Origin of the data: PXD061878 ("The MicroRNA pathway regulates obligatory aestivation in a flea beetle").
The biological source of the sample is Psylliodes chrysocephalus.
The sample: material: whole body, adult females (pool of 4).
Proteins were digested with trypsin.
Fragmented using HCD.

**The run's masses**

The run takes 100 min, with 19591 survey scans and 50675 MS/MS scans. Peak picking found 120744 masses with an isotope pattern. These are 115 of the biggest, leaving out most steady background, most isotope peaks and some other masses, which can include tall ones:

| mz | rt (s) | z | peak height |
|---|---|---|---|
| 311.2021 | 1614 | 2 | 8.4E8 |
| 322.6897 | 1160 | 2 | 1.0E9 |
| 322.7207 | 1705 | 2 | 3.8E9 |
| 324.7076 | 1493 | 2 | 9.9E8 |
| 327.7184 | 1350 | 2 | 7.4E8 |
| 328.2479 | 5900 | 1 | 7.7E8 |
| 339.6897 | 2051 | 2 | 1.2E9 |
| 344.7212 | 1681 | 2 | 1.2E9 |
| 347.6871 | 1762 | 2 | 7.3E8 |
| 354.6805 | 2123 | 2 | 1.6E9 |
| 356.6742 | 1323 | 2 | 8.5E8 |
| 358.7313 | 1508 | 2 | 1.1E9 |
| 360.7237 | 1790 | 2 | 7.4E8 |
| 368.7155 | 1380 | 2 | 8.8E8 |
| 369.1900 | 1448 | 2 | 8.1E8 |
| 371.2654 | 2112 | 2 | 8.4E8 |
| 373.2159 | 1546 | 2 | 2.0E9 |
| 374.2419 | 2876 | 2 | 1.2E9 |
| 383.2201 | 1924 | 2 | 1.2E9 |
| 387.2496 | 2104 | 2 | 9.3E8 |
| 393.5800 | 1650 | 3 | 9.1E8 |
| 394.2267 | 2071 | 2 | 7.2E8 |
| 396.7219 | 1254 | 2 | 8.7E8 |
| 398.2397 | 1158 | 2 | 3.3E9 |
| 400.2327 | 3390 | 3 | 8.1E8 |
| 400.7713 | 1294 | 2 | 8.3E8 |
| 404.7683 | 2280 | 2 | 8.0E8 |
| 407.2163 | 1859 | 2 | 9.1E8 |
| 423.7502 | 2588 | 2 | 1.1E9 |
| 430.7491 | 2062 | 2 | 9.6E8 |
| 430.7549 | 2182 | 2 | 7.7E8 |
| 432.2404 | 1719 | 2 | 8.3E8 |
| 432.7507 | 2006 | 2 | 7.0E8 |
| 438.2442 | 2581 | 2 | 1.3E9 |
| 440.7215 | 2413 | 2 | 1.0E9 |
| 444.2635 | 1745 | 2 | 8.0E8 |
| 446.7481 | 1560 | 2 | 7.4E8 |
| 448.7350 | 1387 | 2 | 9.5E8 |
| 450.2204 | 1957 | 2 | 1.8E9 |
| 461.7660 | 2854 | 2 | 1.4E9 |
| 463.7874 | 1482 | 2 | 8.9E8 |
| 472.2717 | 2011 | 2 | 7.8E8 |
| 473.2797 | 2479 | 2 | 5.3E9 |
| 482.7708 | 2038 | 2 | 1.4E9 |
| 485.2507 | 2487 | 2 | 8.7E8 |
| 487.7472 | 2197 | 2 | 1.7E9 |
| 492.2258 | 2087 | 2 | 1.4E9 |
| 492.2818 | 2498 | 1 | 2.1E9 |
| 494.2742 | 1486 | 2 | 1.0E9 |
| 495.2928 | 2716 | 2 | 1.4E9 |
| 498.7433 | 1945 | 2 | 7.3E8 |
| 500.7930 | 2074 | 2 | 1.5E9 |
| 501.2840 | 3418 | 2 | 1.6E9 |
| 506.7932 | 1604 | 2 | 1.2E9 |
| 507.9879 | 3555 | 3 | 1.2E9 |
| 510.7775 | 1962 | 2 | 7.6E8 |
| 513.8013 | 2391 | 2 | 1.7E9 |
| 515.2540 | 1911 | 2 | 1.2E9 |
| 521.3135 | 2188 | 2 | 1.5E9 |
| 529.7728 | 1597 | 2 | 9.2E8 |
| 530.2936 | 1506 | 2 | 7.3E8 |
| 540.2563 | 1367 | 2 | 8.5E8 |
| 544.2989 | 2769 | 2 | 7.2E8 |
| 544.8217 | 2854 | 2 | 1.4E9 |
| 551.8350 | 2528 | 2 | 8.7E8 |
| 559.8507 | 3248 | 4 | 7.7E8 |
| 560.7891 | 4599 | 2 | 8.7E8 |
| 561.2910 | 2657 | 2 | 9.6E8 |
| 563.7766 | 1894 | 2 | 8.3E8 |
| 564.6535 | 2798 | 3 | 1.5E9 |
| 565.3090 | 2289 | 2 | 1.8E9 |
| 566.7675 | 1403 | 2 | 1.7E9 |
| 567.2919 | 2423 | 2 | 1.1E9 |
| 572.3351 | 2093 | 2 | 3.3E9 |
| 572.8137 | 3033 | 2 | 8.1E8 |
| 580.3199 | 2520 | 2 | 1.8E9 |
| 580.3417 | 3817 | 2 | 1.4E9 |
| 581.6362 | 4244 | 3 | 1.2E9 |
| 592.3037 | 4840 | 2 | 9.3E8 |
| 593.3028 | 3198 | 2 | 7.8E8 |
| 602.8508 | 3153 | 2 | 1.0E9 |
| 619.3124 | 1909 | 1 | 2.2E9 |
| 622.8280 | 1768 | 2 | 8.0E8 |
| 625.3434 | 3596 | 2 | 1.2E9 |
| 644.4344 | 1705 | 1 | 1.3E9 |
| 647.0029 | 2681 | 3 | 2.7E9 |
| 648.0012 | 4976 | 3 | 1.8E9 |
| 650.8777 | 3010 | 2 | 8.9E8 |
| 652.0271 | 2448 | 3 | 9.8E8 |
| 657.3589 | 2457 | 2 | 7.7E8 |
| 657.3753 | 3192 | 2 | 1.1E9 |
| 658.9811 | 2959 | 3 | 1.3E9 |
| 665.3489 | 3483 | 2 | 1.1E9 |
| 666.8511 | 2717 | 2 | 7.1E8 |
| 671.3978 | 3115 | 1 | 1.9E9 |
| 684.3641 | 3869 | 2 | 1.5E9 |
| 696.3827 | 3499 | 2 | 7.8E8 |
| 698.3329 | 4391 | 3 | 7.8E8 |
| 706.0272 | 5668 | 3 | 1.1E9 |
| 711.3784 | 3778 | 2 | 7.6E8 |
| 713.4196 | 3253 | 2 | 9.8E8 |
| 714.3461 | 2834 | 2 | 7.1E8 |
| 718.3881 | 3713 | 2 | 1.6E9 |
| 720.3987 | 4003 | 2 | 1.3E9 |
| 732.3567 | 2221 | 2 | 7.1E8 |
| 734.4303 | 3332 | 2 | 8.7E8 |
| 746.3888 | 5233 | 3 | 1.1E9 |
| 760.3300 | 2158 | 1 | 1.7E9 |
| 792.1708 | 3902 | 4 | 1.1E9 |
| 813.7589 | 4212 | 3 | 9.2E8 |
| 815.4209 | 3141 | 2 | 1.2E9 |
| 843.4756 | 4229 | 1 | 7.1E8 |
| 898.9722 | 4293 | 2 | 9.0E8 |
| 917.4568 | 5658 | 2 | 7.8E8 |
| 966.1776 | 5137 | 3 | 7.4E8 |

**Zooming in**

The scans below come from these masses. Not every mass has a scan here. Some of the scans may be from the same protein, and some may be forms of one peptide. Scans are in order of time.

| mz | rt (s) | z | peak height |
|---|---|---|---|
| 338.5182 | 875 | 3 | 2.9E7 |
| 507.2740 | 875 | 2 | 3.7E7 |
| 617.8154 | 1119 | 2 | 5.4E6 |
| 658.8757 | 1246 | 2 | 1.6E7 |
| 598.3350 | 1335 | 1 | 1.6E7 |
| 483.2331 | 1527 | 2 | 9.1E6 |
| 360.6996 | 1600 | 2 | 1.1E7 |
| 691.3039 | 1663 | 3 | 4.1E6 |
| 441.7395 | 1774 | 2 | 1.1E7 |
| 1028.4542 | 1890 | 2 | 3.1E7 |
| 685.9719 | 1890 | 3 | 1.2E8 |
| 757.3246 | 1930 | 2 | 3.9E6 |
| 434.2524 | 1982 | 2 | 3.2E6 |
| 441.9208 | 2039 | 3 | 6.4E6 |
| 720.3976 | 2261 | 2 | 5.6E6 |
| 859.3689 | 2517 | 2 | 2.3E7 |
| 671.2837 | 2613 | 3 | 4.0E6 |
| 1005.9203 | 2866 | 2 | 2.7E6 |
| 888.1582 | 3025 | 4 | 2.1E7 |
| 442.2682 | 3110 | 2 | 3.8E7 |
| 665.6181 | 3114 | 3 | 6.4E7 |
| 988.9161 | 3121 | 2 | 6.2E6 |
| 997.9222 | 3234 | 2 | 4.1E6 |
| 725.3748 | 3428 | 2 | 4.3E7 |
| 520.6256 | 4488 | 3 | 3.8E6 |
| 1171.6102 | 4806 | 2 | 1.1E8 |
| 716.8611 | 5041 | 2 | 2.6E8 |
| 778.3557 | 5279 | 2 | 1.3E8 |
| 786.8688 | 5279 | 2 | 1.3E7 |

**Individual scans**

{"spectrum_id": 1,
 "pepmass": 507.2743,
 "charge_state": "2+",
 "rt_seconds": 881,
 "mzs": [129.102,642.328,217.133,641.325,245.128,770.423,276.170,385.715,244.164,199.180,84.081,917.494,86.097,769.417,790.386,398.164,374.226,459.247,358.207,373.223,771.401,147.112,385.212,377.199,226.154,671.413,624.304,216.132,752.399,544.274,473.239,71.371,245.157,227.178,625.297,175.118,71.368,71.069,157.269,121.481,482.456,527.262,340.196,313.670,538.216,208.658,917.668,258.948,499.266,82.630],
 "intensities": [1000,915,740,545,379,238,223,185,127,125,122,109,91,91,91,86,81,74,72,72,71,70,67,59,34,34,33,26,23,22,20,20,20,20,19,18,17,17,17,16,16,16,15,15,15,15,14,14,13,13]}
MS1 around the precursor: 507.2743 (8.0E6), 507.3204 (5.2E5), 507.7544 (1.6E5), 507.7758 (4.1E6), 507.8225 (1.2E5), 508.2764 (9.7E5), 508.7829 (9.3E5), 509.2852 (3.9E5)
Likeliest peptide: PFKPADNPK - 99%
Protein: LIM zinc-binding domain-containing protein (PSYICH_LOCUS7590, A0A9P0CQ77)
Matched peaks: 84.081 = imm. K-NH3 | 129.102 = y(1)-H2O | 147.112 = y(1) | 217.133 = a(2) | 226.154 = y(2)-H2O | 244.164 = y(2) | 245.128 = b(2) | 340.196 = y(3)-H2O | 358.207 = y(3) | 373.223 = b(3) | 385.212 = y(7)++ | 398.164 = int PADN | 473.239 = y(4) | 544.274 = y(5) | 624.304 = y(6)-NH3 | 641.325 = y(6) | 752.399 = y(7)-NH3 | 769.417 = y(7)

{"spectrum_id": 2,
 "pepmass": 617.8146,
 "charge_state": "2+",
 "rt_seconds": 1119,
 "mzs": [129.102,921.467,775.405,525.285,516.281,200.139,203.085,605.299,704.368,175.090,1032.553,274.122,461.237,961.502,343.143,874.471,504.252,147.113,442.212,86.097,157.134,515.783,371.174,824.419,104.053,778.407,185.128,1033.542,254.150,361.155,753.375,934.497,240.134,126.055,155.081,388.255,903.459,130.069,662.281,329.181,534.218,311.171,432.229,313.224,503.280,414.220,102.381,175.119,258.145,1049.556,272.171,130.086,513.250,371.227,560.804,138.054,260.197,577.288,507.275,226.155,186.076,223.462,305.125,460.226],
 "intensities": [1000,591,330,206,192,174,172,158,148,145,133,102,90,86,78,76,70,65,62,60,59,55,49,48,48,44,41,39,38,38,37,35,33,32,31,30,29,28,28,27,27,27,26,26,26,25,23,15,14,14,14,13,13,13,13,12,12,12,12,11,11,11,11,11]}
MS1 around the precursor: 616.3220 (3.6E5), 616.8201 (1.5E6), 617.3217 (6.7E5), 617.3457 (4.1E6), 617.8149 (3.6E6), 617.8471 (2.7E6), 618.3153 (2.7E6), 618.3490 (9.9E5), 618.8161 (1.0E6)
Likeliest peptide: MAASVAVTSQNR - 99%
Protein: DZF domain-containing protein (PSYICH_LOCUS7988, A0A9P0CZX7)
Matched peaks: 104.053 = imm. M | 175.090 = a(2) | 175.119 = y(1) | 203.085 = b(2) | 240.134 = int ASV-H2O | 258.145 = int ASV | 274.122 = b(3) | 329.181 = int AASV | 343.143 = b(4)-H2O | 361.155 = b(4) | 371.227 = int VAVT | 432.229 = a(5) | 442.212 = b(5)-H2O | 460.226 = b(5) | 504.252 = y(4) | 513.250 = b(6)-H2O | 605.299 = y(5) | 704.368 = y(6) | 775.405 = y(7) | 874.471 = y(8) | 961.502 = y(9) | 1032.553 = y(10)
Another precursor seems to contribute: LAKPASYDQIK, 2+, precursor 617.35. Ions: 147.113 = y(1) | 185.128 = b(2) | 260.197 = y(2) | 313.224 = b(3) | 388.255 = y(3) | 503.280 = y(4) | 753.375 = y(6) | 824.419 = y(7) | 921.467 = y(8) | 1049.556 = y(9)

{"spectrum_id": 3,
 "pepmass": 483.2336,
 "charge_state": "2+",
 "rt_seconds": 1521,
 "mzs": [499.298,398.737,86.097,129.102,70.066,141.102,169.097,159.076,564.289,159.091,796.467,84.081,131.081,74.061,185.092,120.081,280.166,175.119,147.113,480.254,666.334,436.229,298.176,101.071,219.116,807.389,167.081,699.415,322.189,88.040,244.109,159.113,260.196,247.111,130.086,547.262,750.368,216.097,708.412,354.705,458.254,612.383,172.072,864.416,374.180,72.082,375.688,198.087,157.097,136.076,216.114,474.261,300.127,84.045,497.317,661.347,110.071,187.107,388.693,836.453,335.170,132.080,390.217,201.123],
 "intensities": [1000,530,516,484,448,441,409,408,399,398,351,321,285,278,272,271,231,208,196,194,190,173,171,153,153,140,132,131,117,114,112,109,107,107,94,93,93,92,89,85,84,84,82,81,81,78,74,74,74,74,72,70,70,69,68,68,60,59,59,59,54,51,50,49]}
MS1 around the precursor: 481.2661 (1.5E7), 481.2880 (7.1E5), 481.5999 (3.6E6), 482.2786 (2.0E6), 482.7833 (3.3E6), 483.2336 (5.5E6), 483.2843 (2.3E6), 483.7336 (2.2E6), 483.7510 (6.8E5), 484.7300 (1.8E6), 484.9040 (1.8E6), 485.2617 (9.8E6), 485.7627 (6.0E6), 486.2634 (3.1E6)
Likeliest peptide: TGGWQNFR - 99%
Protein: DZF domain-containing protein (PSYICH_LOCUS7988, A0A9P0CZX7)
Matched peaks: 74.061 = a(1) | 84.045 = imm. Q-NH3 | 101.071 = imm. Q | 120.081 = imm. F | 131.081 = a(2) | 159.076 = b(2) | 159.091 = imm. W | 175.119 = y(1) | 198.087 = b(3)-H2O | 216.097 = b(3) | 322.189 = y(2) | 375.688 = y(5)++ | 436.229 = y(3) | 547.262 = y(4)-NH3 | 564.289 = y(4) | 750.368 = y(5) | 807.389 = y(6) | 864.416 = y(7)

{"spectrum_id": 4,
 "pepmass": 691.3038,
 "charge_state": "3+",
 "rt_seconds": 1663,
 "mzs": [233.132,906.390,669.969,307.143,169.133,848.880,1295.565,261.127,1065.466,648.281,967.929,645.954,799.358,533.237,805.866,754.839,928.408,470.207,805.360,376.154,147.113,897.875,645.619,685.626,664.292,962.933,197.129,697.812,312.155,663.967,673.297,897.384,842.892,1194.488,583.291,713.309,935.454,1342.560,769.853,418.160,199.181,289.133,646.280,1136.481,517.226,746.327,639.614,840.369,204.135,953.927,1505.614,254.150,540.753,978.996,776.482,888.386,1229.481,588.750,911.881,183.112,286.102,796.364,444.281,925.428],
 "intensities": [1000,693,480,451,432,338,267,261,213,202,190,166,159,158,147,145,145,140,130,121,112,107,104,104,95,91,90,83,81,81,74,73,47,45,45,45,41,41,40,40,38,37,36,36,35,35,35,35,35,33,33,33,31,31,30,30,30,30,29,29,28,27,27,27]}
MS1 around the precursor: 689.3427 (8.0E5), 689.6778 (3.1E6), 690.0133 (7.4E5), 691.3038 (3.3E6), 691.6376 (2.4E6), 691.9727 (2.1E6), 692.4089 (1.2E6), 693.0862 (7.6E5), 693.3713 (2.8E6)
Likeliest peptide: M(+15.99)LDSTNVTEHESELYC(+57.02)K - 99%
Protein: LIM zinc-binding domain-containing protein (PSYICH_LOCUS7590, A0A9P0CQ77)
Matched peaks: 147.113 = y(1) | 197.129 = b(2)-CH4SO | 233.132 = a(2) | 261.127 = b(2) | 289.133 = y(2)-H2O | 307.143 = y(2) | 312.155 = b(3)-CH4SO | 376.154 = b(3) | 418.160 = int DSTN | 470.207 = y(3) | 533.237 = y(8)++ | 583.291 = y(4) | 588.750 = y(9)-H2O++ | 648.281 = y(10)++ | 669.969 = prec-CH4SO+++ | 685.626 = prec-NH3+++ | 697.812 = y(11)++ | 746.327 = y(12)-NH3++ | 754.839 = y(12)++ | 796.364 = y(13)-H2O++ | 799.358 = y(6) | 805.360 = y(13)++ | 805.866 = y(13)++ iso1 | 840.369 = y(14)-NH3++ | 848.880 = y(14)++ | 897.384 = y(15)-H2O++ | 897.875 = y(15)-NH3++ | 906.390 = y(15)++ | 928.408 = y(7) | 953.927 = y(16)-H2O++ | 962.933 = y(16)++ | 1065.466 = y(8) | 1295.565 = y(10) | 1342.560 = b(12)-H2O

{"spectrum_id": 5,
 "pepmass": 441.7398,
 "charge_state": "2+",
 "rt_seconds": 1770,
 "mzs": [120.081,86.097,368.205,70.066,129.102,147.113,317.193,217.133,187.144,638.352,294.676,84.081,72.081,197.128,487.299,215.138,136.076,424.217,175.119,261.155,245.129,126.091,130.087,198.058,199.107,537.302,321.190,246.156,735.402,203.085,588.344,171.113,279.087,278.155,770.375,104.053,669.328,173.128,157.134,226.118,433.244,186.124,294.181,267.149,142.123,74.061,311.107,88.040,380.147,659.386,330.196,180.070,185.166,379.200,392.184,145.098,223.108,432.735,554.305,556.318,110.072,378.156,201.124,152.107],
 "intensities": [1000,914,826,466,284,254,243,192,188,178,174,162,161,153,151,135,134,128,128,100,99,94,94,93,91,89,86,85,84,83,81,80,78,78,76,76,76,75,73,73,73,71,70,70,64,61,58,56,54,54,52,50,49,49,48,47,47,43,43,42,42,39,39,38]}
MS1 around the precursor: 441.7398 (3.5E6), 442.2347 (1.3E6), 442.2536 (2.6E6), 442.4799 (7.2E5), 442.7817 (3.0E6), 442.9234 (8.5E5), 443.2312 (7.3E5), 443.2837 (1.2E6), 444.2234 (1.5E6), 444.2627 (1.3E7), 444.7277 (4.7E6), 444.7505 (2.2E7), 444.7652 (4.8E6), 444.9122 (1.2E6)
Likeliest peptide: FPTLYNK - 99%
Protein: CHCH domain-containing protein (PSYICH_LOCUS14650, A0A9P0D9S2)
Matched peaks: 70.066 = imm. P | 74.061 = imm. T | 84.081 = imm. K-NH3 | 86.097 = imm. L/I | 120.081 = imm. F | 129.102 = y(1)-H2O | 130.087 = y(1)-NH3 | 136.076 = imm. Y | 147.113 = y(1) | 171.113 = int PT-CO | 187.144 = int TL-CO | 197.128 = int TL-H2O | 199.107 = int PT | 215.138 = int TL | 217.133 = a(2) | 245.129 = b(2) | 261.155 = y(2) | 368.205 = y(6)++ | 424.217 = y(3) | 432.735 = prec-H2O++ | 537.302 = y(4) | 638.352 = y(5) | 735.402 = y(6)

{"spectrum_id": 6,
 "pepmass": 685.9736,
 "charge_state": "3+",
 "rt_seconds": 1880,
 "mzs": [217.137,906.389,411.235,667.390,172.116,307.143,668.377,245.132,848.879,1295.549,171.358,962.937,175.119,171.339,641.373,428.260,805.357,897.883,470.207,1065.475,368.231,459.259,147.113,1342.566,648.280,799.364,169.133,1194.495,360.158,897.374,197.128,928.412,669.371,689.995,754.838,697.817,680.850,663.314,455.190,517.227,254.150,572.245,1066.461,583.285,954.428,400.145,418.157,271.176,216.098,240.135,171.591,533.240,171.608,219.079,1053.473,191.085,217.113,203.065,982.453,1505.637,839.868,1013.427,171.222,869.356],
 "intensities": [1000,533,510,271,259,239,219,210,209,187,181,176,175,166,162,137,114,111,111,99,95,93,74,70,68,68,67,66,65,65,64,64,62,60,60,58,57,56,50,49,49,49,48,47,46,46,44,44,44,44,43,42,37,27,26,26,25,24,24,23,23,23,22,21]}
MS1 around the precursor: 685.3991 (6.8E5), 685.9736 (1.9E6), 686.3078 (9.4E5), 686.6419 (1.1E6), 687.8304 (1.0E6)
Relative to scan 4, the neutral mass is about 15.99 Da lighter. The peaks in common include that scan's y(10), y(10)++, y(11)++, y(12)++, y(13)++, y(14)++, y(15)++ and y(16)++. Shifted by that mass: that scan's b(2) to 245.132, b(3) to 360.158.
Likeliest peptide: MLDSTNVTEHESELYC(+57.02)K - 99%
Protein: LIM zinc-binding domain-containing protein (PSYICH_LOCUS7590, A0A9P0CQ77)
Matched peaks: 147.113 = y(1) | 203.065 = int DS | 216.098 = int TN | 217.137 = a(2) | 245.132 = b(2) | 307.143 = y(2) | 360.158 = b(3) | 418.157 = int DSTN | 470.207 = y(3) | 533.240 = y(8)++ | 583.285 = y(4) | 648.280 = y(10)++ | 697.817 = y(11)++ | 754.838 = y(12)++ | 799.364 = y(6) | 805.357 = y(13)++ | 839.868 = y(14)-H2O++ | 848.879 = y(14)++ | 897.374 = y(15)-H2O++ | 897.883 = y(15)-NH3++ | 906.389 = y(15)++ | 928.412 = y(7) | 954.428 = y(16)-NH3++ | 962.937 = y(16)++ | 1065.475 = y(8) | 1194.495 = y(9) | 1295.549 = y(10)

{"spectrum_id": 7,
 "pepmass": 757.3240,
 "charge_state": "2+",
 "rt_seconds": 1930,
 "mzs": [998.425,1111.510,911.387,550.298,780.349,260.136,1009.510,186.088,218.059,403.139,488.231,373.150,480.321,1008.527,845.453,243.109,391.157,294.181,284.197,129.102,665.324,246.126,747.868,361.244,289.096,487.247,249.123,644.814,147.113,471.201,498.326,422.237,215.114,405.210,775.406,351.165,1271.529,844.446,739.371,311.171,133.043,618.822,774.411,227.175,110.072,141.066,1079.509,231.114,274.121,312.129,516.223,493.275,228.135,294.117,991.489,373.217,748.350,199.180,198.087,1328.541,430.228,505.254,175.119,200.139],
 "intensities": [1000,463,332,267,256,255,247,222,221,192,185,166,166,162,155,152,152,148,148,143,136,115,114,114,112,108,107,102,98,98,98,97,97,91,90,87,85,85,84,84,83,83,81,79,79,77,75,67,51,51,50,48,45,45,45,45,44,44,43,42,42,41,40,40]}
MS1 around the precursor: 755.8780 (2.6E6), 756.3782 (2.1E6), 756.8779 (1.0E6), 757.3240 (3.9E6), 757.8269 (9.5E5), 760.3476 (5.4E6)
Likeliest peptide: GGAGC(+57.02)LSMDDGAQFK - 99%
Protein: LIM zinc-binding domain-containing protein (PSYICH_LOCUS7590, A0A9P0CQ77)
Matched peaks: 129.102 = y(1)-H2O | 133.043 = imm. C(cam) | 147.113 = y(1) | 186.088 = b(3) | 215.114 = a(4) | 218.059 = int GC(+57.02) | 243.109 = b(4) | 246.126 = int C(+57.02)L-CO | 274.121 = int C(+57.02)L | 289.096 = int AGC(+57.02) | 294.181 = y(2) | 403.139 = b(5) | 405.210 = y(3)-NH3 | 422.237 = y(3) | 488.231 = a(6) | 493.275 = y(4) | 516.223 = b(6) | 550.298 = y(5) | 665.324 = y(6) | 780.349 = y(7) | 911.387 = y(8) | 998.425 = y(9) | 1111.510 = y(10) | 1271.529 = y(11)

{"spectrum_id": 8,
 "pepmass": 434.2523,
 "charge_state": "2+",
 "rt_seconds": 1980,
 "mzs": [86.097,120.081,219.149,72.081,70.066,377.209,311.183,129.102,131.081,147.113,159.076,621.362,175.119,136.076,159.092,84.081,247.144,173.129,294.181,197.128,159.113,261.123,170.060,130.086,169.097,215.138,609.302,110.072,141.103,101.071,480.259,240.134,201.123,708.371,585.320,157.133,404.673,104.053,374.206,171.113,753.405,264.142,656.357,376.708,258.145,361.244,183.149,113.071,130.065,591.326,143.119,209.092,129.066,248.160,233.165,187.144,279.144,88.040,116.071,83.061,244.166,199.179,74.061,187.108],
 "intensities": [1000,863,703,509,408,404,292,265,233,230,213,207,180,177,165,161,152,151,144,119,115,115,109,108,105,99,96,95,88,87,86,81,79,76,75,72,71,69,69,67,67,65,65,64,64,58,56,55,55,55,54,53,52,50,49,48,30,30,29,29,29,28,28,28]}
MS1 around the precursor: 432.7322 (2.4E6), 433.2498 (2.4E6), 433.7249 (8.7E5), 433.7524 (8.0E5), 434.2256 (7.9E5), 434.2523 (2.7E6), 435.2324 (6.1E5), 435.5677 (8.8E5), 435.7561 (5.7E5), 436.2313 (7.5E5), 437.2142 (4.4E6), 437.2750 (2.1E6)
Likeliest peptide: FVPYLTK - 25%
Protein: Cytosolic endo-beta-N-acetylglucosaminidase TIM barrel domain-containing protein (PSYICH_LOCUS6351, A0A9P0GD13), if the peptide is right
Matched peaks: 70.066 = imm. P | 72.081 = imm. V | 74.061 = imm. T | 84.081 = imm. K-NH3 | 86.097 = imm. L/I | 120.081 = imm. F | 129.102 = y(1)-H2O | 130.086 = y(1)-NH3 | 136.076 = imm. Y | 147.113 = y(1) | 187.144 = int LT-CO | 197.128 = int VP | 215.138 = int LT | 219.149 = a(2) | 247.144 = b(2) | 248.160 = y(2) | 261.123 = int PY | 311.183 = y(5)++ | 361.244 = y(3) | 374.206 = int PYL | 621.362 = y(5)

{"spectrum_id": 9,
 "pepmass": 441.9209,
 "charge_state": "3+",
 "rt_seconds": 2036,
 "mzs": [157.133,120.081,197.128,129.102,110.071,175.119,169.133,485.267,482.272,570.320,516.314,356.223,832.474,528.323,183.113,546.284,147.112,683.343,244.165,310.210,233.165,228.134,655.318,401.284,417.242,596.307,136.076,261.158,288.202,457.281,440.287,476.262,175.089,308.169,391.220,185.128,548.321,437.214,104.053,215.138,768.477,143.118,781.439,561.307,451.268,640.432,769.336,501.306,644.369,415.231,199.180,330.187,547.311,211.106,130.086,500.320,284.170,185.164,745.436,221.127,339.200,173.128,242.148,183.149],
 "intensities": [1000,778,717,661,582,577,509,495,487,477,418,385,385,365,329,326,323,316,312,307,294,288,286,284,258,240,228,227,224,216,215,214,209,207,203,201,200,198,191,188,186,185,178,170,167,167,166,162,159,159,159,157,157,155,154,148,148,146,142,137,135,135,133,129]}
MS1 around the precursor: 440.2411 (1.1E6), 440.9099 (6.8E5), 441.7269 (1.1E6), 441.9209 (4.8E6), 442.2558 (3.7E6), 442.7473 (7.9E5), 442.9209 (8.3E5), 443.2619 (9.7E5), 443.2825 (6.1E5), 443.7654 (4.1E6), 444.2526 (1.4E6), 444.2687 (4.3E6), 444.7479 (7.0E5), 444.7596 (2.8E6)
Likeliest peptide: ALGLHSC(+57.02)AIIIR - 90%; alternatively PVIFALSNPTHK - 5%
Different peptides fit this precursor.
Protein: DZF domain-containing protein (PSYICH_LOCUS7988, A0A9P0CZX7)
Matched peaks, taking the likeliest candidate: 110.071 = imm. H | 157.133 = a(2) | 175.119 = y(1) | 185.128 = b(2) | 242.148 = b(3) | 288.202 = y(2) | 308.169 = int GLH | 401.284 = y(3) | 476.262 = y(8)-H2O++ | 485.267 = y(8)++ | 561.307 = b(6)-H2O | 570.320 = y(10)++ | 745.436 = y(6) | 832.474 = y(7)

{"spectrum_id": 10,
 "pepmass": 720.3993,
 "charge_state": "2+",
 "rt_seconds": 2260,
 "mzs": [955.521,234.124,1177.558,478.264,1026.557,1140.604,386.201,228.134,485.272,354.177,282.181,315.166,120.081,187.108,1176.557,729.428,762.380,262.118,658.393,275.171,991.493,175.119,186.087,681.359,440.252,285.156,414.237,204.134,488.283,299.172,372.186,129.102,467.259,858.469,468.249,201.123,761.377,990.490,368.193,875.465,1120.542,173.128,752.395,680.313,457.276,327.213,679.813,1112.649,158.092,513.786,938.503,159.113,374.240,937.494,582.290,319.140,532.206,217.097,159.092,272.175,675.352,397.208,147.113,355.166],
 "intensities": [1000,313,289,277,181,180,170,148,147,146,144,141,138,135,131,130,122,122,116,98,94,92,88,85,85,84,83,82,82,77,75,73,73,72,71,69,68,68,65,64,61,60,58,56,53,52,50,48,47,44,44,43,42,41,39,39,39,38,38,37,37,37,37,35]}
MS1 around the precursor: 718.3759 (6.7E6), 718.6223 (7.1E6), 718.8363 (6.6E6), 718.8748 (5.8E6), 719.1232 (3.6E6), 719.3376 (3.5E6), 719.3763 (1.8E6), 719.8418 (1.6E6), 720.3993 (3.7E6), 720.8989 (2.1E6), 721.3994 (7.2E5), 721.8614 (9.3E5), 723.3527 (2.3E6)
Likeliest peptide: VSINAPEAGLNVAGK - 99%
Protein: DZF domain-containing protein (PSYICH_LOCUS7988, A0A9P0CZX7)
Matched peaks: 129.102 = y(1)-H2O | 147.113 = y(1) | 158.092 = int NA-CO | 159.113 = a(2) | 173.128 = int SI-CO | 186.087 = int NA | 187.108 = b(2) | 201.123 = int SI | 204.134 = y(2) | 228.134 = int IN | 275.171 = y(3) | 282.181 = b(3)-H2O | 285.156 = int GLN | 299.172 = int INA | 315.166 = int SIN | 374.240 = y(4) | 386.201 = int SINA | 397.208 = b(4)-NH3 | 414.237 = b(4) | 457.276 = a(5) | 467.259 = b(5)-H2O | 468.249 = b(5)-NH3 | 478.264 = y(10)++ | 485.272 = b(5) | 488.283 = y(5) | 513.786 = y(11)++ | 582.290 = int PEAGLN | 658.393 = y(7) | 729.428 = y(8) | 858.469 = y(9) | 938.503 = y(10)-NH3 | 955.521 = y(10) | 1026.557 = y(11) | 1140.604 = y(12)

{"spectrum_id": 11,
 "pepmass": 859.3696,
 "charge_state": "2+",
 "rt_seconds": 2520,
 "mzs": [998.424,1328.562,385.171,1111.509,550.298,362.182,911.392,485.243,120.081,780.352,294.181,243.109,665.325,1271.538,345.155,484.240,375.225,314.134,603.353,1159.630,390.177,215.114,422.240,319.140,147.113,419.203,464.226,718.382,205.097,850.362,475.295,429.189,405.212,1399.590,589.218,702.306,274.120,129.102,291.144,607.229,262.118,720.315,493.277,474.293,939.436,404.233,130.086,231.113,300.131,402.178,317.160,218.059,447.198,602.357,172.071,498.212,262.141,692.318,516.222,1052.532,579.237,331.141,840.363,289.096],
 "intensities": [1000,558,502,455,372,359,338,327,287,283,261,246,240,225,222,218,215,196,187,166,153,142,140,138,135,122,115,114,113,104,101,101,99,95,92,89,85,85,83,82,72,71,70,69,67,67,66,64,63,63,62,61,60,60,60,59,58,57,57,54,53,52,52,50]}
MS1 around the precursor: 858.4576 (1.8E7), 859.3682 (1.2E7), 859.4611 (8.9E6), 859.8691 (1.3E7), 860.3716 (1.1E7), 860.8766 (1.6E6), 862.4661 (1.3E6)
Relative to scan 7, the neutral mass is about 204.09 Da heavier. Shared peaks include scan 7's y(4), y(5), y(6), y(7), y(8), y(9), y(10) and y(11). Shifted by that mass: that scan's b(3) to 390.177 (b(5) here), b(4) to 447.198 (b(6) here), b(5) to 607.229 (b(7) here), b(6) to 720.315 (b(8) here).
Likeliest peptide: FGGGAGC(+57.02)LSMDDGAQFK - 99%
Protein: LIM zinc-binding domain-containing protein (PSYICH_LOCUS7590, A0A9P0CQ77)
Matched peaks: 120.081 = imm. F | 129.102 = y(1)-H2O | 130.086 = y(1)-NH3 | 147.113 = y(1) | 172.071 = int GGG | 205.097 = b(2) | 218.059 = int GC(+57.02) | 243.109 = int GGGA | 262.118 = b(3) | 274.120 = int C(+57.02)L | 289.096 = int AGC(+57.02) | 291.144 = a(4) | 294.181 = y(2) | 319.140 = b(4) | 331.141 = int GC(+57.02)L | 362.182 = a(5) | 390.177 = b(5) | 402.178 = int AGC(+57.02)L | 405.212 = y(3)-NH3 | 419.203 = a(6) | 422.240 = y(3) | 429.189 = b(6)-H2O | 447.198 = b(6) | 493.277 = y(4) | 550.298 = y(5) | 579.237 = a(7) | 589.218 = b(7)-H2O | 607.229 = b(7) | 665.325 = y(6) | 692.318 = a(8) | 702.306 = b(8)-H2O | 720.315 = b(8) | 780.352 = y(7) | 850.362 = prec-H2O++ | 911.392 = y(8) | 998.424 = y(9) | 1111.509 = y(10) | 1271.538 = y(11) | 1328.562 = y(12) | 1399.590 = y(13)

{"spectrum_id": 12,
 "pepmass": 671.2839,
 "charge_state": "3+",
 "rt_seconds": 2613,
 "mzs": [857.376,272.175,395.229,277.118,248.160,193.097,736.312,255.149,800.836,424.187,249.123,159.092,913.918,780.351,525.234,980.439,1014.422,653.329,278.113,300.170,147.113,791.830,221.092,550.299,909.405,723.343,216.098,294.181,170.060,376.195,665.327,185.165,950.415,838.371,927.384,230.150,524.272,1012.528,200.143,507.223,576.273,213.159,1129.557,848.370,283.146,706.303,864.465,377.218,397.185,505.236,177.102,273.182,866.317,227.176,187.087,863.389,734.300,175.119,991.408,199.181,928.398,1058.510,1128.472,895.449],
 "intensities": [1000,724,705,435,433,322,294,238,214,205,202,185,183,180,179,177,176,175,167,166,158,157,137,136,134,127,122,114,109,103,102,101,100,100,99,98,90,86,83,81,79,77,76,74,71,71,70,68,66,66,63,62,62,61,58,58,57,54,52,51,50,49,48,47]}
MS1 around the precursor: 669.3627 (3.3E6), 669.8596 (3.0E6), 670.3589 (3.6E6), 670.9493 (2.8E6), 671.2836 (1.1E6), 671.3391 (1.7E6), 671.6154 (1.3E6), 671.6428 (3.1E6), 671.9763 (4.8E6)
Likeliest peptide: GYGFGGGAGC(+57.02)LSM(+15.99)DDGAQFK at M+1 - 90%
Protein: LIM zinc-binding domain-containing protein (PSYICH_LOCUS7590, A0A9P0CQ77)
Matched peaks: 147.113 = y(1) | 193.097 = a(2) | 221.092 = b(2) | 278.113 = b(3) | 294.181 = y(2) | 550.299 = y(5) | 665.327 = y(6) | 706.303 = b(9)-H2O | 780.351 = y(7) | 863.389 = y(8)-CH4SO | 866.317 = b(10)-H2O | 927.384 = y(8) | 1014.422 = y(9)

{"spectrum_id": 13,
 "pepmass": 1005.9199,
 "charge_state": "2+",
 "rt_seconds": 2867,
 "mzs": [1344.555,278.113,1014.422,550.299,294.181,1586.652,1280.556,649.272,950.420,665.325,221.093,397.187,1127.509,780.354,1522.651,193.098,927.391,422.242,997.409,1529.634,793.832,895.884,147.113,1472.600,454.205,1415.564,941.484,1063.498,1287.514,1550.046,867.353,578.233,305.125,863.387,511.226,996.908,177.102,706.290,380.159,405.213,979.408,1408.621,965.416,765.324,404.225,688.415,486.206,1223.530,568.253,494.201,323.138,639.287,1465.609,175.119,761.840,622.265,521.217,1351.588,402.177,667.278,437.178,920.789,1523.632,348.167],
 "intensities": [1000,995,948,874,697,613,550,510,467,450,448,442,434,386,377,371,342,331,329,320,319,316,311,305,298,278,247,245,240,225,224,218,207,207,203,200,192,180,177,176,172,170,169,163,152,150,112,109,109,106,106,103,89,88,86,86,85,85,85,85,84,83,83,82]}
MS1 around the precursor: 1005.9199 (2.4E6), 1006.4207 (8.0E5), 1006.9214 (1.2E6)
Compared with scan 11, this peptide measures about 293.10 Da heavier. Recurring here: that scan's y(1), y(2), y(3), y(5), y(6) and y(7).
Likeliest peptide: GYGFGGGAGC(+57.02)LSM(+15.99)DDGAQFK - 99%
Protein: LIM zinc-binding domain-containing protein (PSYICH_LOCUS7590, A0A9P0CQ77)
Matched peaks: 147.113 = y(1) | 193.098 = a(2) | 221.093 = b(2) | 278.113 = b(3) | 294.181 = y(2) | 405.213 = y(3)-NH3 | 422.242 = y(3) | 521.217 = b(6)-H2O | 550.299 = y(5) | 578.233 = b(7)-H2O | 639.287 = a(8) | 649.272 = b(8)-H2O | 665.325 = y(6) | 667.278 = b(8) | 706.290 = b(9)-H2O | 765.324 = y(15)++ | 780.354 = y(7) | 793.832 = y(16)++ | 863.387 = y(8)-CH4SO | 867.353 = y(17)++ | 895.884 = y(18)++ | 927.391 = y(8) | 950.420 = y(9)-CH4SO | 979.408 = b(11)-H2O | 996.908 = prec-H2O++ | 997.409 = b(11) | 1014.422 = y(9) | 1063.498 = y(10)-CH4SO | 1127.509 = y(10) | 1223.530 = y(11)-CH4SO | 1280.556 = y(12)-CH4SO | 1287.514 = y(11) | 1344.555 = y(12) | 1351.588 = y(13)-CH4SO | 1408.621 = y(14)-CH4SO | 1472.600 = y(14) | 1522.651 = y(16)-CH4SO | 1529.634 = y(15) | 1586.652 = y(16)

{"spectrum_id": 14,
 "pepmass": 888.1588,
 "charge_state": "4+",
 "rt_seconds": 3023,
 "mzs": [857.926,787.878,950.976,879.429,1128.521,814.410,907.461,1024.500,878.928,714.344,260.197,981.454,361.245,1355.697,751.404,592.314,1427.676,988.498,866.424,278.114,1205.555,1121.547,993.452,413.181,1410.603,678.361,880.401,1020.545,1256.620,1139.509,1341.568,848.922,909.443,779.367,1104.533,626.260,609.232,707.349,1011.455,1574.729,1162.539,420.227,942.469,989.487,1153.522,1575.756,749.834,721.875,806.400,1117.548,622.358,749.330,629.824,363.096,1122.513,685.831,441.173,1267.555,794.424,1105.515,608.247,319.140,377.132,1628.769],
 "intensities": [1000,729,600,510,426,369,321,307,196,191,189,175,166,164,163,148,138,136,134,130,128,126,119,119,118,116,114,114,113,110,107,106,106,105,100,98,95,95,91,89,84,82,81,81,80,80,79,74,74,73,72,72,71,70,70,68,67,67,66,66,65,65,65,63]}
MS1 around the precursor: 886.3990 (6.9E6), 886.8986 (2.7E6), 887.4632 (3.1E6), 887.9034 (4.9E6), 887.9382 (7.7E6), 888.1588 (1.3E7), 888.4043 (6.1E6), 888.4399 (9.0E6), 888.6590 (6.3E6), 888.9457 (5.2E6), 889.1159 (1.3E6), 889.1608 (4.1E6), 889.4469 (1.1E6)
Likeliest peptide: GYGYGQGGGTLQSDC(+57.02)FSVSGQSPHTTLVDTAC(+57.02)IK at M+1 - 99%
Protein: LIM zinc-binding domain-containing protein (PSYICH_LOCUS7590, A0A9P0CQ77)
Matched peaks: 260.197 = y(2) | 278.114 = b(3) | 363.096 = int SDC(+57.02) | 413.181 = a(4) | 420.227 = y(3) | 441.173 = b(4) | 592.314 = y(5) | 608.247 = b(6)-H2O | 609.232 = b(6)-NH3 | 626.260 = b(6) | 629.824 = y(11)++ | 678.361 = y(12)++ | 707.349 = y(6) | 721.875 = y(13)++ | 806.400 = y(7) | 814.410 = y(15)++ | 848.922 = y(16)-H2O++ | 857.926 = y(16)++ | 907.461 = y(17)++ | 942.469 = y(18)-NH3++ | 950.976 = y(18)++ | 993.452 = b(11)-H2O | 1011.455 = b(11) | 1020.545 = y(9) | 1024.500 = y(19)++ | 1104.533 = y(20)++ | 1139.509 = b(12) | 1153.522 = y(21)-NH3++ | 1205.555 = y(22)++ | 1341.568 = b(14) | 1355.697 = y(12)

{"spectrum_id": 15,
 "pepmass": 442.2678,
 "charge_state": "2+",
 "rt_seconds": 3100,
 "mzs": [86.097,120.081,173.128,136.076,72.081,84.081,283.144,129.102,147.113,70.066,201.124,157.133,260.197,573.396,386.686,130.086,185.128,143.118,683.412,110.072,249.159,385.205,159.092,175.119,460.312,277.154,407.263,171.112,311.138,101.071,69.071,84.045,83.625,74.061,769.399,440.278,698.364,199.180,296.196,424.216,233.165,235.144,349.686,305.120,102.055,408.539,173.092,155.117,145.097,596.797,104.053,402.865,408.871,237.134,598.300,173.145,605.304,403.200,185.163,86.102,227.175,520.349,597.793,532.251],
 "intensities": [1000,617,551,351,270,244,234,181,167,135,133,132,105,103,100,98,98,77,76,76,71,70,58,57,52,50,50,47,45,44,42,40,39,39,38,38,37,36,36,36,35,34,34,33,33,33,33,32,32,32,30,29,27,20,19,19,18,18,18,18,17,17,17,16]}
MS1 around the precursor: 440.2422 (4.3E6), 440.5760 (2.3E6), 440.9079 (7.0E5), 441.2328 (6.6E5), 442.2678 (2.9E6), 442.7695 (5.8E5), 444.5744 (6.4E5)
Likeliest peptide: SLYIFLK - 75%
Protein: glutathione transferase (PSYICH_LOCUS5265, A0A9P0GAZ6), if the peptide is right
Matched peaks: 84.081 = imm. K-NH3 | 86.097 = imm. L/I | 120.081 = imm. F | 129.102 = y(1)-H2O | 130.086 = y(1)-NH3 | 136.076 = imm. Y | 147.113 = y(1) | 173.128 = a(2) | 201.124 = b(2) | 249.159 = int LY-CO | 260.197 = y(2) | 277.154 = int LY | 407.263 = y(3) | 520.349 = y(4) | 683.412 = y(5)

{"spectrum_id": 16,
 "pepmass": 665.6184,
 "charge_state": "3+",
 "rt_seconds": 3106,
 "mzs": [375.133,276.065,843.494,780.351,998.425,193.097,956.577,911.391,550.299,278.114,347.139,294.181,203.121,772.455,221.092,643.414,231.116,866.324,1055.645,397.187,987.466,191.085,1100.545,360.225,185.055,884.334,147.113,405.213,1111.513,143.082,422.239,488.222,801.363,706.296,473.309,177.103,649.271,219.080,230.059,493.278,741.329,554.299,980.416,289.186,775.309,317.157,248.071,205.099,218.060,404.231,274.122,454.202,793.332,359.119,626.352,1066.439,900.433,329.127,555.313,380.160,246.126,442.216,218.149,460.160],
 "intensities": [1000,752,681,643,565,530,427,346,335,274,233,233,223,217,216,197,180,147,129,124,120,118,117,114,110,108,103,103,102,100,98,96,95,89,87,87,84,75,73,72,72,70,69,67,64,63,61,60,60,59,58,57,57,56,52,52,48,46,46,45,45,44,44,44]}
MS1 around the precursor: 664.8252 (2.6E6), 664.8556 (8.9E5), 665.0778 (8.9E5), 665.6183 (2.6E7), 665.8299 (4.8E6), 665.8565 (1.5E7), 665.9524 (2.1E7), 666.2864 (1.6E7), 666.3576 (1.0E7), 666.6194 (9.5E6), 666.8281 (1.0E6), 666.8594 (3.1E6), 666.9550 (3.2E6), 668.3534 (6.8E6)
Against scan 13, the neutral mass is about 15.99 Da lighter. The peaks in common include scan 13's b(2), b(3), y(1), y(2), y(3), y(5) and y(7). Moved by the same mass: scan 13's y(8) to 911.391, y(9) to 998.425, y(10) to 1111.513.
Likeliest peptide: GYGFGGGAGC(+57.02)LSMDDGAQFK - 99%
Protein: LIM zinc-binding domain-containing protein (PSYICH_LOCUS7590, A0A9P0CQ77)
Matched peaks: 147.113 = y(1) | 193.097 = a(2) | 221.092 = b(2) | 278.114 = b(3) | 294.181 = y(2) | 359.119 = int DDGA | 404.231 = y(3)-H2O | 405.213 = y(3)-NH3 | 422.239 = y(3) | 493.278 = y(4) | 550.299 = y(5) | 649.271 = b(8)-H2O | 706.296 = b(9)-H2O | 780.351 = y(7) | 866.324 = b(10)-H2O | 884.334 = b(10) | 911.391 = y(8) | 980.416 = y(9)-H2O | 998.425 = y(9) | 1066.439 = b(12)-H2O | 1111.513 = y(10)
Another precursor seems to contribute: C(+57.02)DVIAEGIIAAAK, 2+, precursor 665.86. Ions: 218.149 = y(2) | 276.065 = b(2) | 289.186 = y(3) | 360.225 = y(4) | 375.133 = b(3) | 473.309 = y(5) | 643.414 = y(7) | 772.455 = y(8) | 843.494 = y(9) | 956.577 = y(10) | 1055.645 = y(11)

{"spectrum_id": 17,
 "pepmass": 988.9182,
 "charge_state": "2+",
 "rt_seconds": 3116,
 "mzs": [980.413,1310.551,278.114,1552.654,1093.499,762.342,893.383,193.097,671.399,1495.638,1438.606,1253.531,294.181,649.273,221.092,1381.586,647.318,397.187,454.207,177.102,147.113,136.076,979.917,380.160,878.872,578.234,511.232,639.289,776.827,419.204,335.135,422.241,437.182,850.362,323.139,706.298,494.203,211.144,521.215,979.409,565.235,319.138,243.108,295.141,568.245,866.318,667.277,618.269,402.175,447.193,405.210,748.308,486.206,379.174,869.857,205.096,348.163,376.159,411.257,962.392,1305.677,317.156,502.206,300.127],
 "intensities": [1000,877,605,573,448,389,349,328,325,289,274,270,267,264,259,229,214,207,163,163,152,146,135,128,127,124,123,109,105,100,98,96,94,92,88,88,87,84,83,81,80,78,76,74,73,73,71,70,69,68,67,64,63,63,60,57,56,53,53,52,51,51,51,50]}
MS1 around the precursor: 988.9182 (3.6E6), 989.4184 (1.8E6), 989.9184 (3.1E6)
Compared with scan 16, this peptide measures about 18.01 Da lighter. Shared peaks include scan 16's b(2), b(3), y(1), y(2) and y(3). Shifted by that mass: that scan's y(7) to 762.342, y(8) to 893.383, y(9) to 980.413, y(10) to 1093.499.
Likeliest peptide: GYGFGGGAGC(+57.02)LSMDD(-18.01)GAQFK - 85%
Protein: LIM zinc-binding domain-containing protein (PSYICH_LOCUS7590, A0A9P0CQ77)
Matched peaks: 136.076 = imm. Y | 147.113 = y(1) | 177.102 = int GF-CO | 193.097 = a(2) | 205.096 = int GF | 221.092 = b(2) | 243.108 = int GGGA | 278.114 = b(3) | 294.181 = y(2) | 319.138 = int GFGG | 405.210 = y(3)-NH3 | 422.241 = y(3) | 447.193 = int LSMD | 521.215 = b(6)-H2O | 578.234 = b(7)-H2O | 618.269 = y(11)-H2O++ | 639.289 = a(8) | 647.318 = y(6) | 649.273 = b(8)-H2O | 667.277 = b(8) | 706.298 = b(9)-H2O | 762.342 = y(7) | 776.827 = y(16)++ | 850.362 = y(17)++ | 866.318 = b(10)-H2O | 878.872 = y(18)++ | 893.383 = y(8) | 962.392 = y(9)-H2O | 979.409 = b(11)-H2O | 979.917 = prec-H2O++ | 980.413 = y(9) | 1093.499 = y(10) | 1253.531 = y(11) | 1310.551 = y(12) | 1381.586 = y(13) | 1438.606 = y(14) | 1495.638 = y(15) | 1552.654 = y(16)

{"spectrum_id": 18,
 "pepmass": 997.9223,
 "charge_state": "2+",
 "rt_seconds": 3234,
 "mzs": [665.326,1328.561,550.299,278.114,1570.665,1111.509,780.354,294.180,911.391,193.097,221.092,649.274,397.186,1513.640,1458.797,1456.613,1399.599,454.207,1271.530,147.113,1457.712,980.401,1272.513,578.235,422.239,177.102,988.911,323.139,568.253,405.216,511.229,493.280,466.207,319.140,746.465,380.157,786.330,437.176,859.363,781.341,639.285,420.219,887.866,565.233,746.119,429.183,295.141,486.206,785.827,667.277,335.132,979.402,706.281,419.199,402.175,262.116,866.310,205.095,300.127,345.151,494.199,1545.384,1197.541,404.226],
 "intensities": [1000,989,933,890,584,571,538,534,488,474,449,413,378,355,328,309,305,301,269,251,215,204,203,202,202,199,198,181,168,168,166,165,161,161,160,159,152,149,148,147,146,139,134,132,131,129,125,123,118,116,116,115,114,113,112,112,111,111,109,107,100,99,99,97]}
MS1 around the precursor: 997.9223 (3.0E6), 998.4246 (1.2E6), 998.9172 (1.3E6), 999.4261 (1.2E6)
Same neutral mass as scan 16, at another charge, but 2 min later. The peaks in common include that scan's y(1), y(2), y(3), y(4), y(5), y(7), y(8) and y(10).
Likeliest peptide: GYGFGGGAGC(+57.02)LSMDDGAQFK - 99%
Protein: LIM zinc-binding domain-containing protein (PSYICH_LOCUS7590, A0A9P0CQ77)
Matched peaks: 147.113 = y(1) | 177.102 = int GF-CO | 193.097 = a(2) | 205.095 = int GF | 221.092 = b(2) | 278.114 = b(3) | 294.180 = y(2) | 319.140 = int GFGG | 405.216 = y(3)-NH3 | 422.239 = y(3) | 493.280 = y(4) | 550.299 = y(5) | 578.235 = b(7)-H2O | 639.285 = a(8) | 649.274 = b(8)-H2O | 665.326 = y(6) | 667.277 = b(8) | 780.354 = y(7) | 785.827 = y(16)++ | 786.330 = y(16)++ iso1 | 859.363 = y(17)++ | 911.391 = y(8) | 979.402 = b(11)-H2O | 988.911 = prec-H2O++ | 1111.509 = y(10) | 1271.530 = y(11) | 1328.561 = y(12) | 1399.599 = y(13) | 1456.613 = y(14) | 1513.640 = y(15) | 1570.665 = y(16)

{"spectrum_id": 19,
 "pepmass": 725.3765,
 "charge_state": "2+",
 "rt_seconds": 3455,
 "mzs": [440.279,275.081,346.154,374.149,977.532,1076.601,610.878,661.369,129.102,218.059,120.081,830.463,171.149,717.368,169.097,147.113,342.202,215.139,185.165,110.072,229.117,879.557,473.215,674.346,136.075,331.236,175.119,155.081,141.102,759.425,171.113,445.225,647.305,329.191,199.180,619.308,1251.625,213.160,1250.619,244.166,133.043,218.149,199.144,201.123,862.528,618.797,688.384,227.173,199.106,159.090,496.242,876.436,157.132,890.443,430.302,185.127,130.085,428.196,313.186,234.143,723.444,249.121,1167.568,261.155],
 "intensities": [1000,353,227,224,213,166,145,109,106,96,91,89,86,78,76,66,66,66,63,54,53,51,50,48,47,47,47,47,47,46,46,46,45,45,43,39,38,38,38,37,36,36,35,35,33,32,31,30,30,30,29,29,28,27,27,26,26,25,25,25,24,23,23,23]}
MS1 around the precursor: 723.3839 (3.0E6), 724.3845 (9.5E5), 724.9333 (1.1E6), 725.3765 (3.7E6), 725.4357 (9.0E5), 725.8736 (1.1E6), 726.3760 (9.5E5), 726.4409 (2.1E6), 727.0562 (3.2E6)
Likeliest peptide: C(+57.02)GGVVFAAEEVLAK - 99%
Protein: LIM zinc-binding domain-containing protein (PSYICH_LOCUS7590, A0A9P0CQ77)
Matched peaks: 120.081 = imm. F | 129.102 = y(1)-H2O | 130.085 = y(1)-NH3 | 133.043 = a(1) | 147.113 = y(1) | 201.123 = y(2)-NH3 | 218.059 = b(2) | 218.149 = y(2) | 275.081 = b(3) | 313.186 = int GGVV | 331.236 = y(3) | 342.202 = int EVL | 346.154 = a(4) | 374.149 = b(4) | 430.302 = y(4) | 445.225 = a(5) | 473.215 = b(5) | 688.384 = y(6) | 759.425 = y(7) | 830.463 = y(8) | 977.532 = y(9) | 1076.601 = y(10)

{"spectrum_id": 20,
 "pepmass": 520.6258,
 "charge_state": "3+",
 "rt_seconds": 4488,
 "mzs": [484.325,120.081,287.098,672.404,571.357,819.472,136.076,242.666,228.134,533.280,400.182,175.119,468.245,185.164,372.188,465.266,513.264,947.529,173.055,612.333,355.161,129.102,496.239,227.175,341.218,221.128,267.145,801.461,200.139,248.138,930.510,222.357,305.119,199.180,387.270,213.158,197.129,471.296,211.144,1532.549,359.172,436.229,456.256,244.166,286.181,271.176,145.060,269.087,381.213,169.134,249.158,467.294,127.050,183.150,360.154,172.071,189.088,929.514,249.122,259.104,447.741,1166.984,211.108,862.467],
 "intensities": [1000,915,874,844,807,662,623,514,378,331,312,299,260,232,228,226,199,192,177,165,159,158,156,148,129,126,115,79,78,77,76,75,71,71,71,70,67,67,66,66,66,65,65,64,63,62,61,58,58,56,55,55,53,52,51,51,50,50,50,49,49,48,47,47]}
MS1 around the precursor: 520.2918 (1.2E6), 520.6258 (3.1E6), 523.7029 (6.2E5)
Likeliest peptide: DGNILVQFTSPVIR at M+1 - 99%
Protein: DZF domain-containing protein (PSYICH_LOCUS7988, A0A9P0CZX7)
Matched peaks: 120.081 = imm. F | 145.060 = a(2) | 169.134 = int PV-CO | 172.071 = int GN | 173.055 = b(2) | 175.119 = y(1) | 185.164 = int LV-CO | 189.088 = int TS | 197.129 = int PV | 199.180 = int IL-CO | 200.139 = int NI-CO | 213.158 = int LV | 221.128 = int FT-CO | 227.175 = int IL | 228.134 = int NI | 242.666 = y(4)++ | 249.122 = int FT | 259.104 = a(3) | 269.087 = b(3)-H2O | 271.176 = y(2)-NH3 | 286.181 = y(5)++ | 287.098 = b(3) | 341.218 = int NIL | 372.188 = a(4) | 387.270 = y(3) | 400.182 = b(4) | 465.266 = y(8)-H2O++ | 467.294 = y(4)-NH3 | 484.325 = y(4) | 496.239 = b(5)-NH3 | 513.264 = b(5) | 571.357 = y(5) | 612.333 = b(6) | 672.404 = y(6) | 801.461 = y(7)-H2O | 819.472 = y(7) | 929.514 = y(8)-H2O | 930.510 = y(8)-NH3 | 947.529 = y(8)

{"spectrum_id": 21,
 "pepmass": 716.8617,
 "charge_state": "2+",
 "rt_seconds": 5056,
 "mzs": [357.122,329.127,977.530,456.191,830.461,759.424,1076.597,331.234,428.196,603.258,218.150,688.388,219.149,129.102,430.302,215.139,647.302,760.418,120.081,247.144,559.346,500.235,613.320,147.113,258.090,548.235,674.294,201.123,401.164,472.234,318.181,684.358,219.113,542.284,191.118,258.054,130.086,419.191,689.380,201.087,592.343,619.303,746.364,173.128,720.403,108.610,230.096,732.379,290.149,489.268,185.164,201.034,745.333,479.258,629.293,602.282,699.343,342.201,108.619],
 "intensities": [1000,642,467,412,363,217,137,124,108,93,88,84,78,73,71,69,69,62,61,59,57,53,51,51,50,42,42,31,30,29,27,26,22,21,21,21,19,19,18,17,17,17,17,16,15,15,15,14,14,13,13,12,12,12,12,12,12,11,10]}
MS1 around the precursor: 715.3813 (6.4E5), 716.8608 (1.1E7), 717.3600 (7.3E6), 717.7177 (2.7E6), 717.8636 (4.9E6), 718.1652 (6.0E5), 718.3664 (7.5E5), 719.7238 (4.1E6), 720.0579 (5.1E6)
Compared with scan 19, the neutral mass is about 17.03 Da lighter. Recurring here: that scan's y(2), y(3), y(4), y(6), y(7), y(8), y(9) and y(10). Moved by the same mass: that scan's b(2) to 201.034, b(3) to 258.054, b(4) to 357.122, b(5) to 456.191.
Likeliest peptide: C(+39.99)GGVVFAAEEVLAK - 75%
Protein: LIM zinc-binding domain-containing protein (PSYICH_LOCUS7590, A0A9P0CQ77), if the peptide is right
Matched peaks: 120.081 = imm. F | 129.102 = y(1)-H2O | 130.086 = y(1)-NH3 | 147.113 = y(1) | 191.118 = int FA-CO | 201.034 = b(2) | 201.087 = int AE | 201.123 = y(2)-NH3 | 218.150 = y(2) | 219.113 = int FA | 219.149 = int VF-CO | 247.144 = int VF | 258.054 = b(3) | 290.149 = int FAA | 318.181 = int VFA | 329.127 = a(4) | 331.234 = y(3) | 342.201 = int EVL | 357.122 = b(4) | 401.164 = int AAEE | 419.191 = int FAAE | 428.196 = a(5) | 430.302 = y(4) | 456.191 = b(5) | 489.268 = y(9)++ | 559.346 = y(5) | 603.258 = b(6) | 674.294 = b(7) | 688.388 = y(6) | 745.333 = b(8) | 759.424 = y(7) | 830.461 = y(8) | 977.530 = y(9) | 1076.597 = y(10)

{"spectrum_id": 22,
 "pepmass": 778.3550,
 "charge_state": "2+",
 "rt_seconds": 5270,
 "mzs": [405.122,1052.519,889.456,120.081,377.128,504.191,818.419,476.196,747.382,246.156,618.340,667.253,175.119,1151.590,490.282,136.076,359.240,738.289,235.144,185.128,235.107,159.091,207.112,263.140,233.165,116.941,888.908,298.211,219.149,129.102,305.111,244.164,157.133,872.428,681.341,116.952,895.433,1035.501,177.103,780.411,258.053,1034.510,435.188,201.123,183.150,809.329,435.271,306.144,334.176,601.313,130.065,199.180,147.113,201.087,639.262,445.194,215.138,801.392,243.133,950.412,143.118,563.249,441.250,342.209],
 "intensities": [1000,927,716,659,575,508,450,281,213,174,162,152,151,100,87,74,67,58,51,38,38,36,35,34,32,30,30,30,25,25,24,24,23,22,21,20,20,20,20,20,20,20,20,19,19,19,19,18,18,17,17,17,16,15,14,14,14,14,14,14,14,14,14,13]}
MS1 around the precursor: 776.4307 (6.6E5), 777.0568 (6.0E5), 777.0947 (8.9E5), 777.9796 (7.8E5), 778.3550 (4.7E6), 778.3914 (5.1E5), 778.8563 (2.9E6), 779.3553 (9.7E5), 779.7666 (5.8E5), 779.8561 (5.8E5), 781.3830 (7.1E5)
Likeliest peptide: C(+39.99)GGFVYAAEQMLAR - 70%
Protein: LIM zinc-binding domain-containing protein (PSYICH_LOCUS7590, A0A9P0CQ77), if the peptide is right
Matched peaks: 120.081 = imm. F | 136.076 = imm. Y | 157.133 = int LA-CO | 175.119 = y(1) | 185.128 = int LA | 201.087 = int AE | 207.112 = int YA-CO | 235.107 = int YA | 235.144 = int VY-CO | 246.156 = y(2) | 258.053 = b(3) | 263.140 = int VY | 306.144 = int YAA | 334.176 = int VYA | 359.240 = y(3) | 377.128 = a(4) | 405.122 = b(4) | 435.188 = int YAAE | 476.196 = a(5) | 490.282 = y(4) | 504.191 = b(5) | 601.313 = y(5)-NH3 | 618.340 = y(5) | 639.262 = a(6) | 667.253 = b(6) | 738.289 = b(7) | 747.382 = y(6) | 801.392 = y(7)-NH3 | 809.329 = b(8) | 818.419 = y(7) | 872.428 = y(8)-NH3 | 889.456 = y(8) | 1034.510 = y(9)-H2O | 1035.501 = y(9)-NH3 | 1052.519 = y(9) | 1151.590 = y(10)

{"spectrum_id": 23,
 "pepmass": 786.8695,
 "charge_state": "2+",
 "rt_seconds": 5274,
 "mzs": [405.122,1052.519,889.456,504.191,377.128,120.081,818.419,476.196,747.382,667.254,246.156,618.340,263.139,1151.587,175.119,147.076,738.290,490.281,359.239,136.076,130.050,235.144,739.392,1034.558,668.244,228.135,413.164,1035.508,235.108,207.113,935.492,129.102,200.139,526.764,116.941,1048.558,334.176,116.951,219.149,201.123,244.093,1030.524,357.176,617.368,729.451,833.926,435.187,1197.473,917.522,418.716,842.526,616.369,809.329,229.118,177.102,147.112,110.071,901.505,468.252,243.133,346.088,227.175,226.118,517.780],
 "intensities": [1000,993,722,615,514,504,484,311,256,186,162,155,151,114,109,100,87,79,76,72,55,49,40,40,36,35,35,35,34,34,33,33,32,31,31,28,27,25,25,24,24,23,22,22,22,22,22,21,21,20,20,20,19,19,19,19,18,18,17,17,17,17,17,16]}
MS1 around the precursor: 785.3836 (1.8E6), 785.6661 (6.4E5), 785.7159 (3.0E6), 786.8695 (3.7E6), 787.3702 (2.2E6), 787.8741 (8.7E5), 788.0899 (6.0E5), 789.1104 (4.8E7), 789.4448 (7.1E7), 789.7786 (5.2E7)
Likeliest peptide: C(+57.02)GGFVYAAEQMLAR - 99%
Protein: LIM zinc-binding domain-containing protein (PSYICH_LOCUS7590, A0A9P0CQ77)
Matched peaks: 120.081 = imm. F | 136.076 = imm. Y | 175.119 = y(1) | 207.113 = int YA-CO | 235.108 = int YA | 235.144 = int VY-CO | 246.156 = y(2) | 263.139 = int VY | 334.176 = int VYA | 359.239 = y(3) | 435.187 = int YAAE | 490.281 = y(4) | 526.764 = y(9)++ | 618.340 = y(5) | 747.382 = y(6) | 818.419 = y(7) | 889.456 = y(8) | 1052.519 = y(9) | 1151.587 = y(10) | 1197.473 = b(11)-NH3

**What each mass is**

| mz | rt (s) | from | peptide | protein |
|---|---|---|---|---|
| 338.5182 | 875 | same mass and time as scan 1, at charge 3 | PFKPADNPK | LIM zinc-binding domain-containing protein (A0A9P0CQ77) |
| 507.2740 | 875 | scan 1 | PFKPADNPK | LIM zinc-binding domain-containing protein (A0A9P0CQ77) |
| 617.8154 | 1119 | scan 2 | MAASVAVTSQNR | DZF domain-containing protein (A0A9P0CZX7) |
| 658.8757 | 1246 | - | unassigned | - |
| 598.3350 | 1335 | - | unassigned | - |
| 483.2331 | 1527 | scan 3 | TGGWQNFR | DZF domain-containing protein (A0A9P0CZX7) |
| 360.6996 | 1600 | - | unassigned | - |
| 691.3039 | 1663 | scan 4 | M(+15.99)LDSTNVTEHESELYC(+57.02)K | LIM zinc-binding domain-containing protein (A0A9P0CQ77) |
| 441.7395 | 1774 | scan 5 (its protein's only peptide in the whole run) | FPTLYNK | CHCH domain-containing protein (A0A9P0D9S2) (rests on one peptide) |
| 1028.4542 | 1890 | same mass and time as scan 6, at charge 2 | MLDSTNVTEHESELYC(+57.02)K | LIM zinc-binding domain-containing protein (A0A9P0CQ77) |
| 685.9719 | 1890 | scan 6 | MLDSTNVTEHESELYC(+57.02)K | LIM zinc-binding domain-containing protein (A0A9P0CQ77) |
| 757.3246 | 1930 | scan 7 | GGAGC(+57.02)LSMDDGAQFK | LIM zinc-binding domain-containing protein (A0A9P0CQ77) |
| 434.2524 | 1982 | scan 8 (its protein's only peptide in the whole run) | FVPYLTK (only a guess) | Cytosolic endo-beta-N-acetylglucosaminidase TIM barrel domain-containing protein (A0A9P0GD13), if the peptide is right (rests on one peptide) |
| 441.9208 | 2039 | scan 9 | ALGLHSC(+57.02)AIIIR | DZF domain-containing protein (A0A9P0CZX7) |
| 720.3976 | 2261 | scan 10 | VSINAPEAGLNVAGK | DZF domain-containing protein (A0A9P0CZX7) |
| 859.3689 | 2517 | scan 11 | FGGGAGC(+57.02)LSMDDGAQFK | LIM zinc-binding domain-containing protein (A0A9P0CQ77) |
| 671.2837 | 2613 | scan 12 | GYGFGGGAGC(+57.02)LSM(+15.99)DDGAQFK at M+1 | LIM zinc-binding domain-containing protein (A0A9P0CQ77) |
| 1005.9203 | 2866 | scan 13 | GYGFGGGAGC(+57.02)LSM(+15.99)DDGAQFK | LIM zinc-binding domain-containing protein (A0A9P0CQ77) |
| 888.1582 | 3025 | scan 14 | GYGYGQGGGTLQSDC(+57.02)FSVSGQSPHTTLVDTAC(+57.02)IK at M+1 | LIM zinc-binding domain-containing protein (A0A9P0CQ77) |
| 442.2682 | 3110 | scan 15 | SLYIFLK (uncertain) | glutathione transferase (A0A9P0GAZ6), if the peptide is right |
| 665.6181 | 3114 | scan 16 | GYGFGGGAGC(+57.02)LSMDDGAQFK | LIM zinc-binding domain-containing protein (A0A9P0CQ77) |
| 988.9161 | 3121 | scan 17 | GYGFGGGAGC(+57.02)LSMDD(-18.01)GAQFK | LIM zinc-binding domain-containing protein (A0A9P0CQ77) |
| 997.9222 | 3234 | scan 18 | GYGFGGGAGC(+57.02)LSMDDGAQFK | LIM zinc-binding domain-containing protein (A0A9P0CQ77) |
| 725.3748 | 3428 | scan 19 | C(+57.02)GGVVFAAEEVLAK | LIM zinc-binding domain-containing protein (A0A9P0CQ77) |
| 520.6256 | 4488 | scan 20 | DGNILVQFTSPVIR at M+1 | DZF domain-containing protein (A0A9P0CZX7) |
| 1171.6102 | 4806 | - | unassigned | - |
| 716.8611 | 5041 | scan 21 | C(+39.99)GGVVFAAEEVLAK (uncertain) | LIM zinc-binding domain-containing protein (A0A9P0CQ77), if the peptide is right |
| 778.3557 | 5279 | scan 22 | C(+39.99)GGFVYAAEQMLAR (uncertain) | LIM zinc-binding domain-containing protein (A0A9P0CQ77), if the peptide is right |
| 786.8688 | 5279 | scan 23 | C(+57.02)GGFVYAAEQMLAR | LIM zinc-binding domain-containing protein (A0A9P0CQ77) |

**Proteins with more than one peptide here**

- Scans 1, 4, 6, 7, 11, 12, 13, 14, 16, 17, 18, 19 and 23: 8 peptides of LIM zinc-binding domain-containing protein (PSYICH_LOCUS7590, A0A9P0CQ77). These scans cover residues 2-10, 44-60, 71-90, 119-132, 177-210 and 220-233 of its 491 residues. Scans 21 and 22 may belong here too.
- Scans 2, 3, 9, 10 and 20: 5 peptides of DZF domain-containing protein (PSYICH_LOCUS7988, A0A9P0CZX7). These scans cover residues 158-165, 220-231, 611-639 and 676-687 of its 840 residues.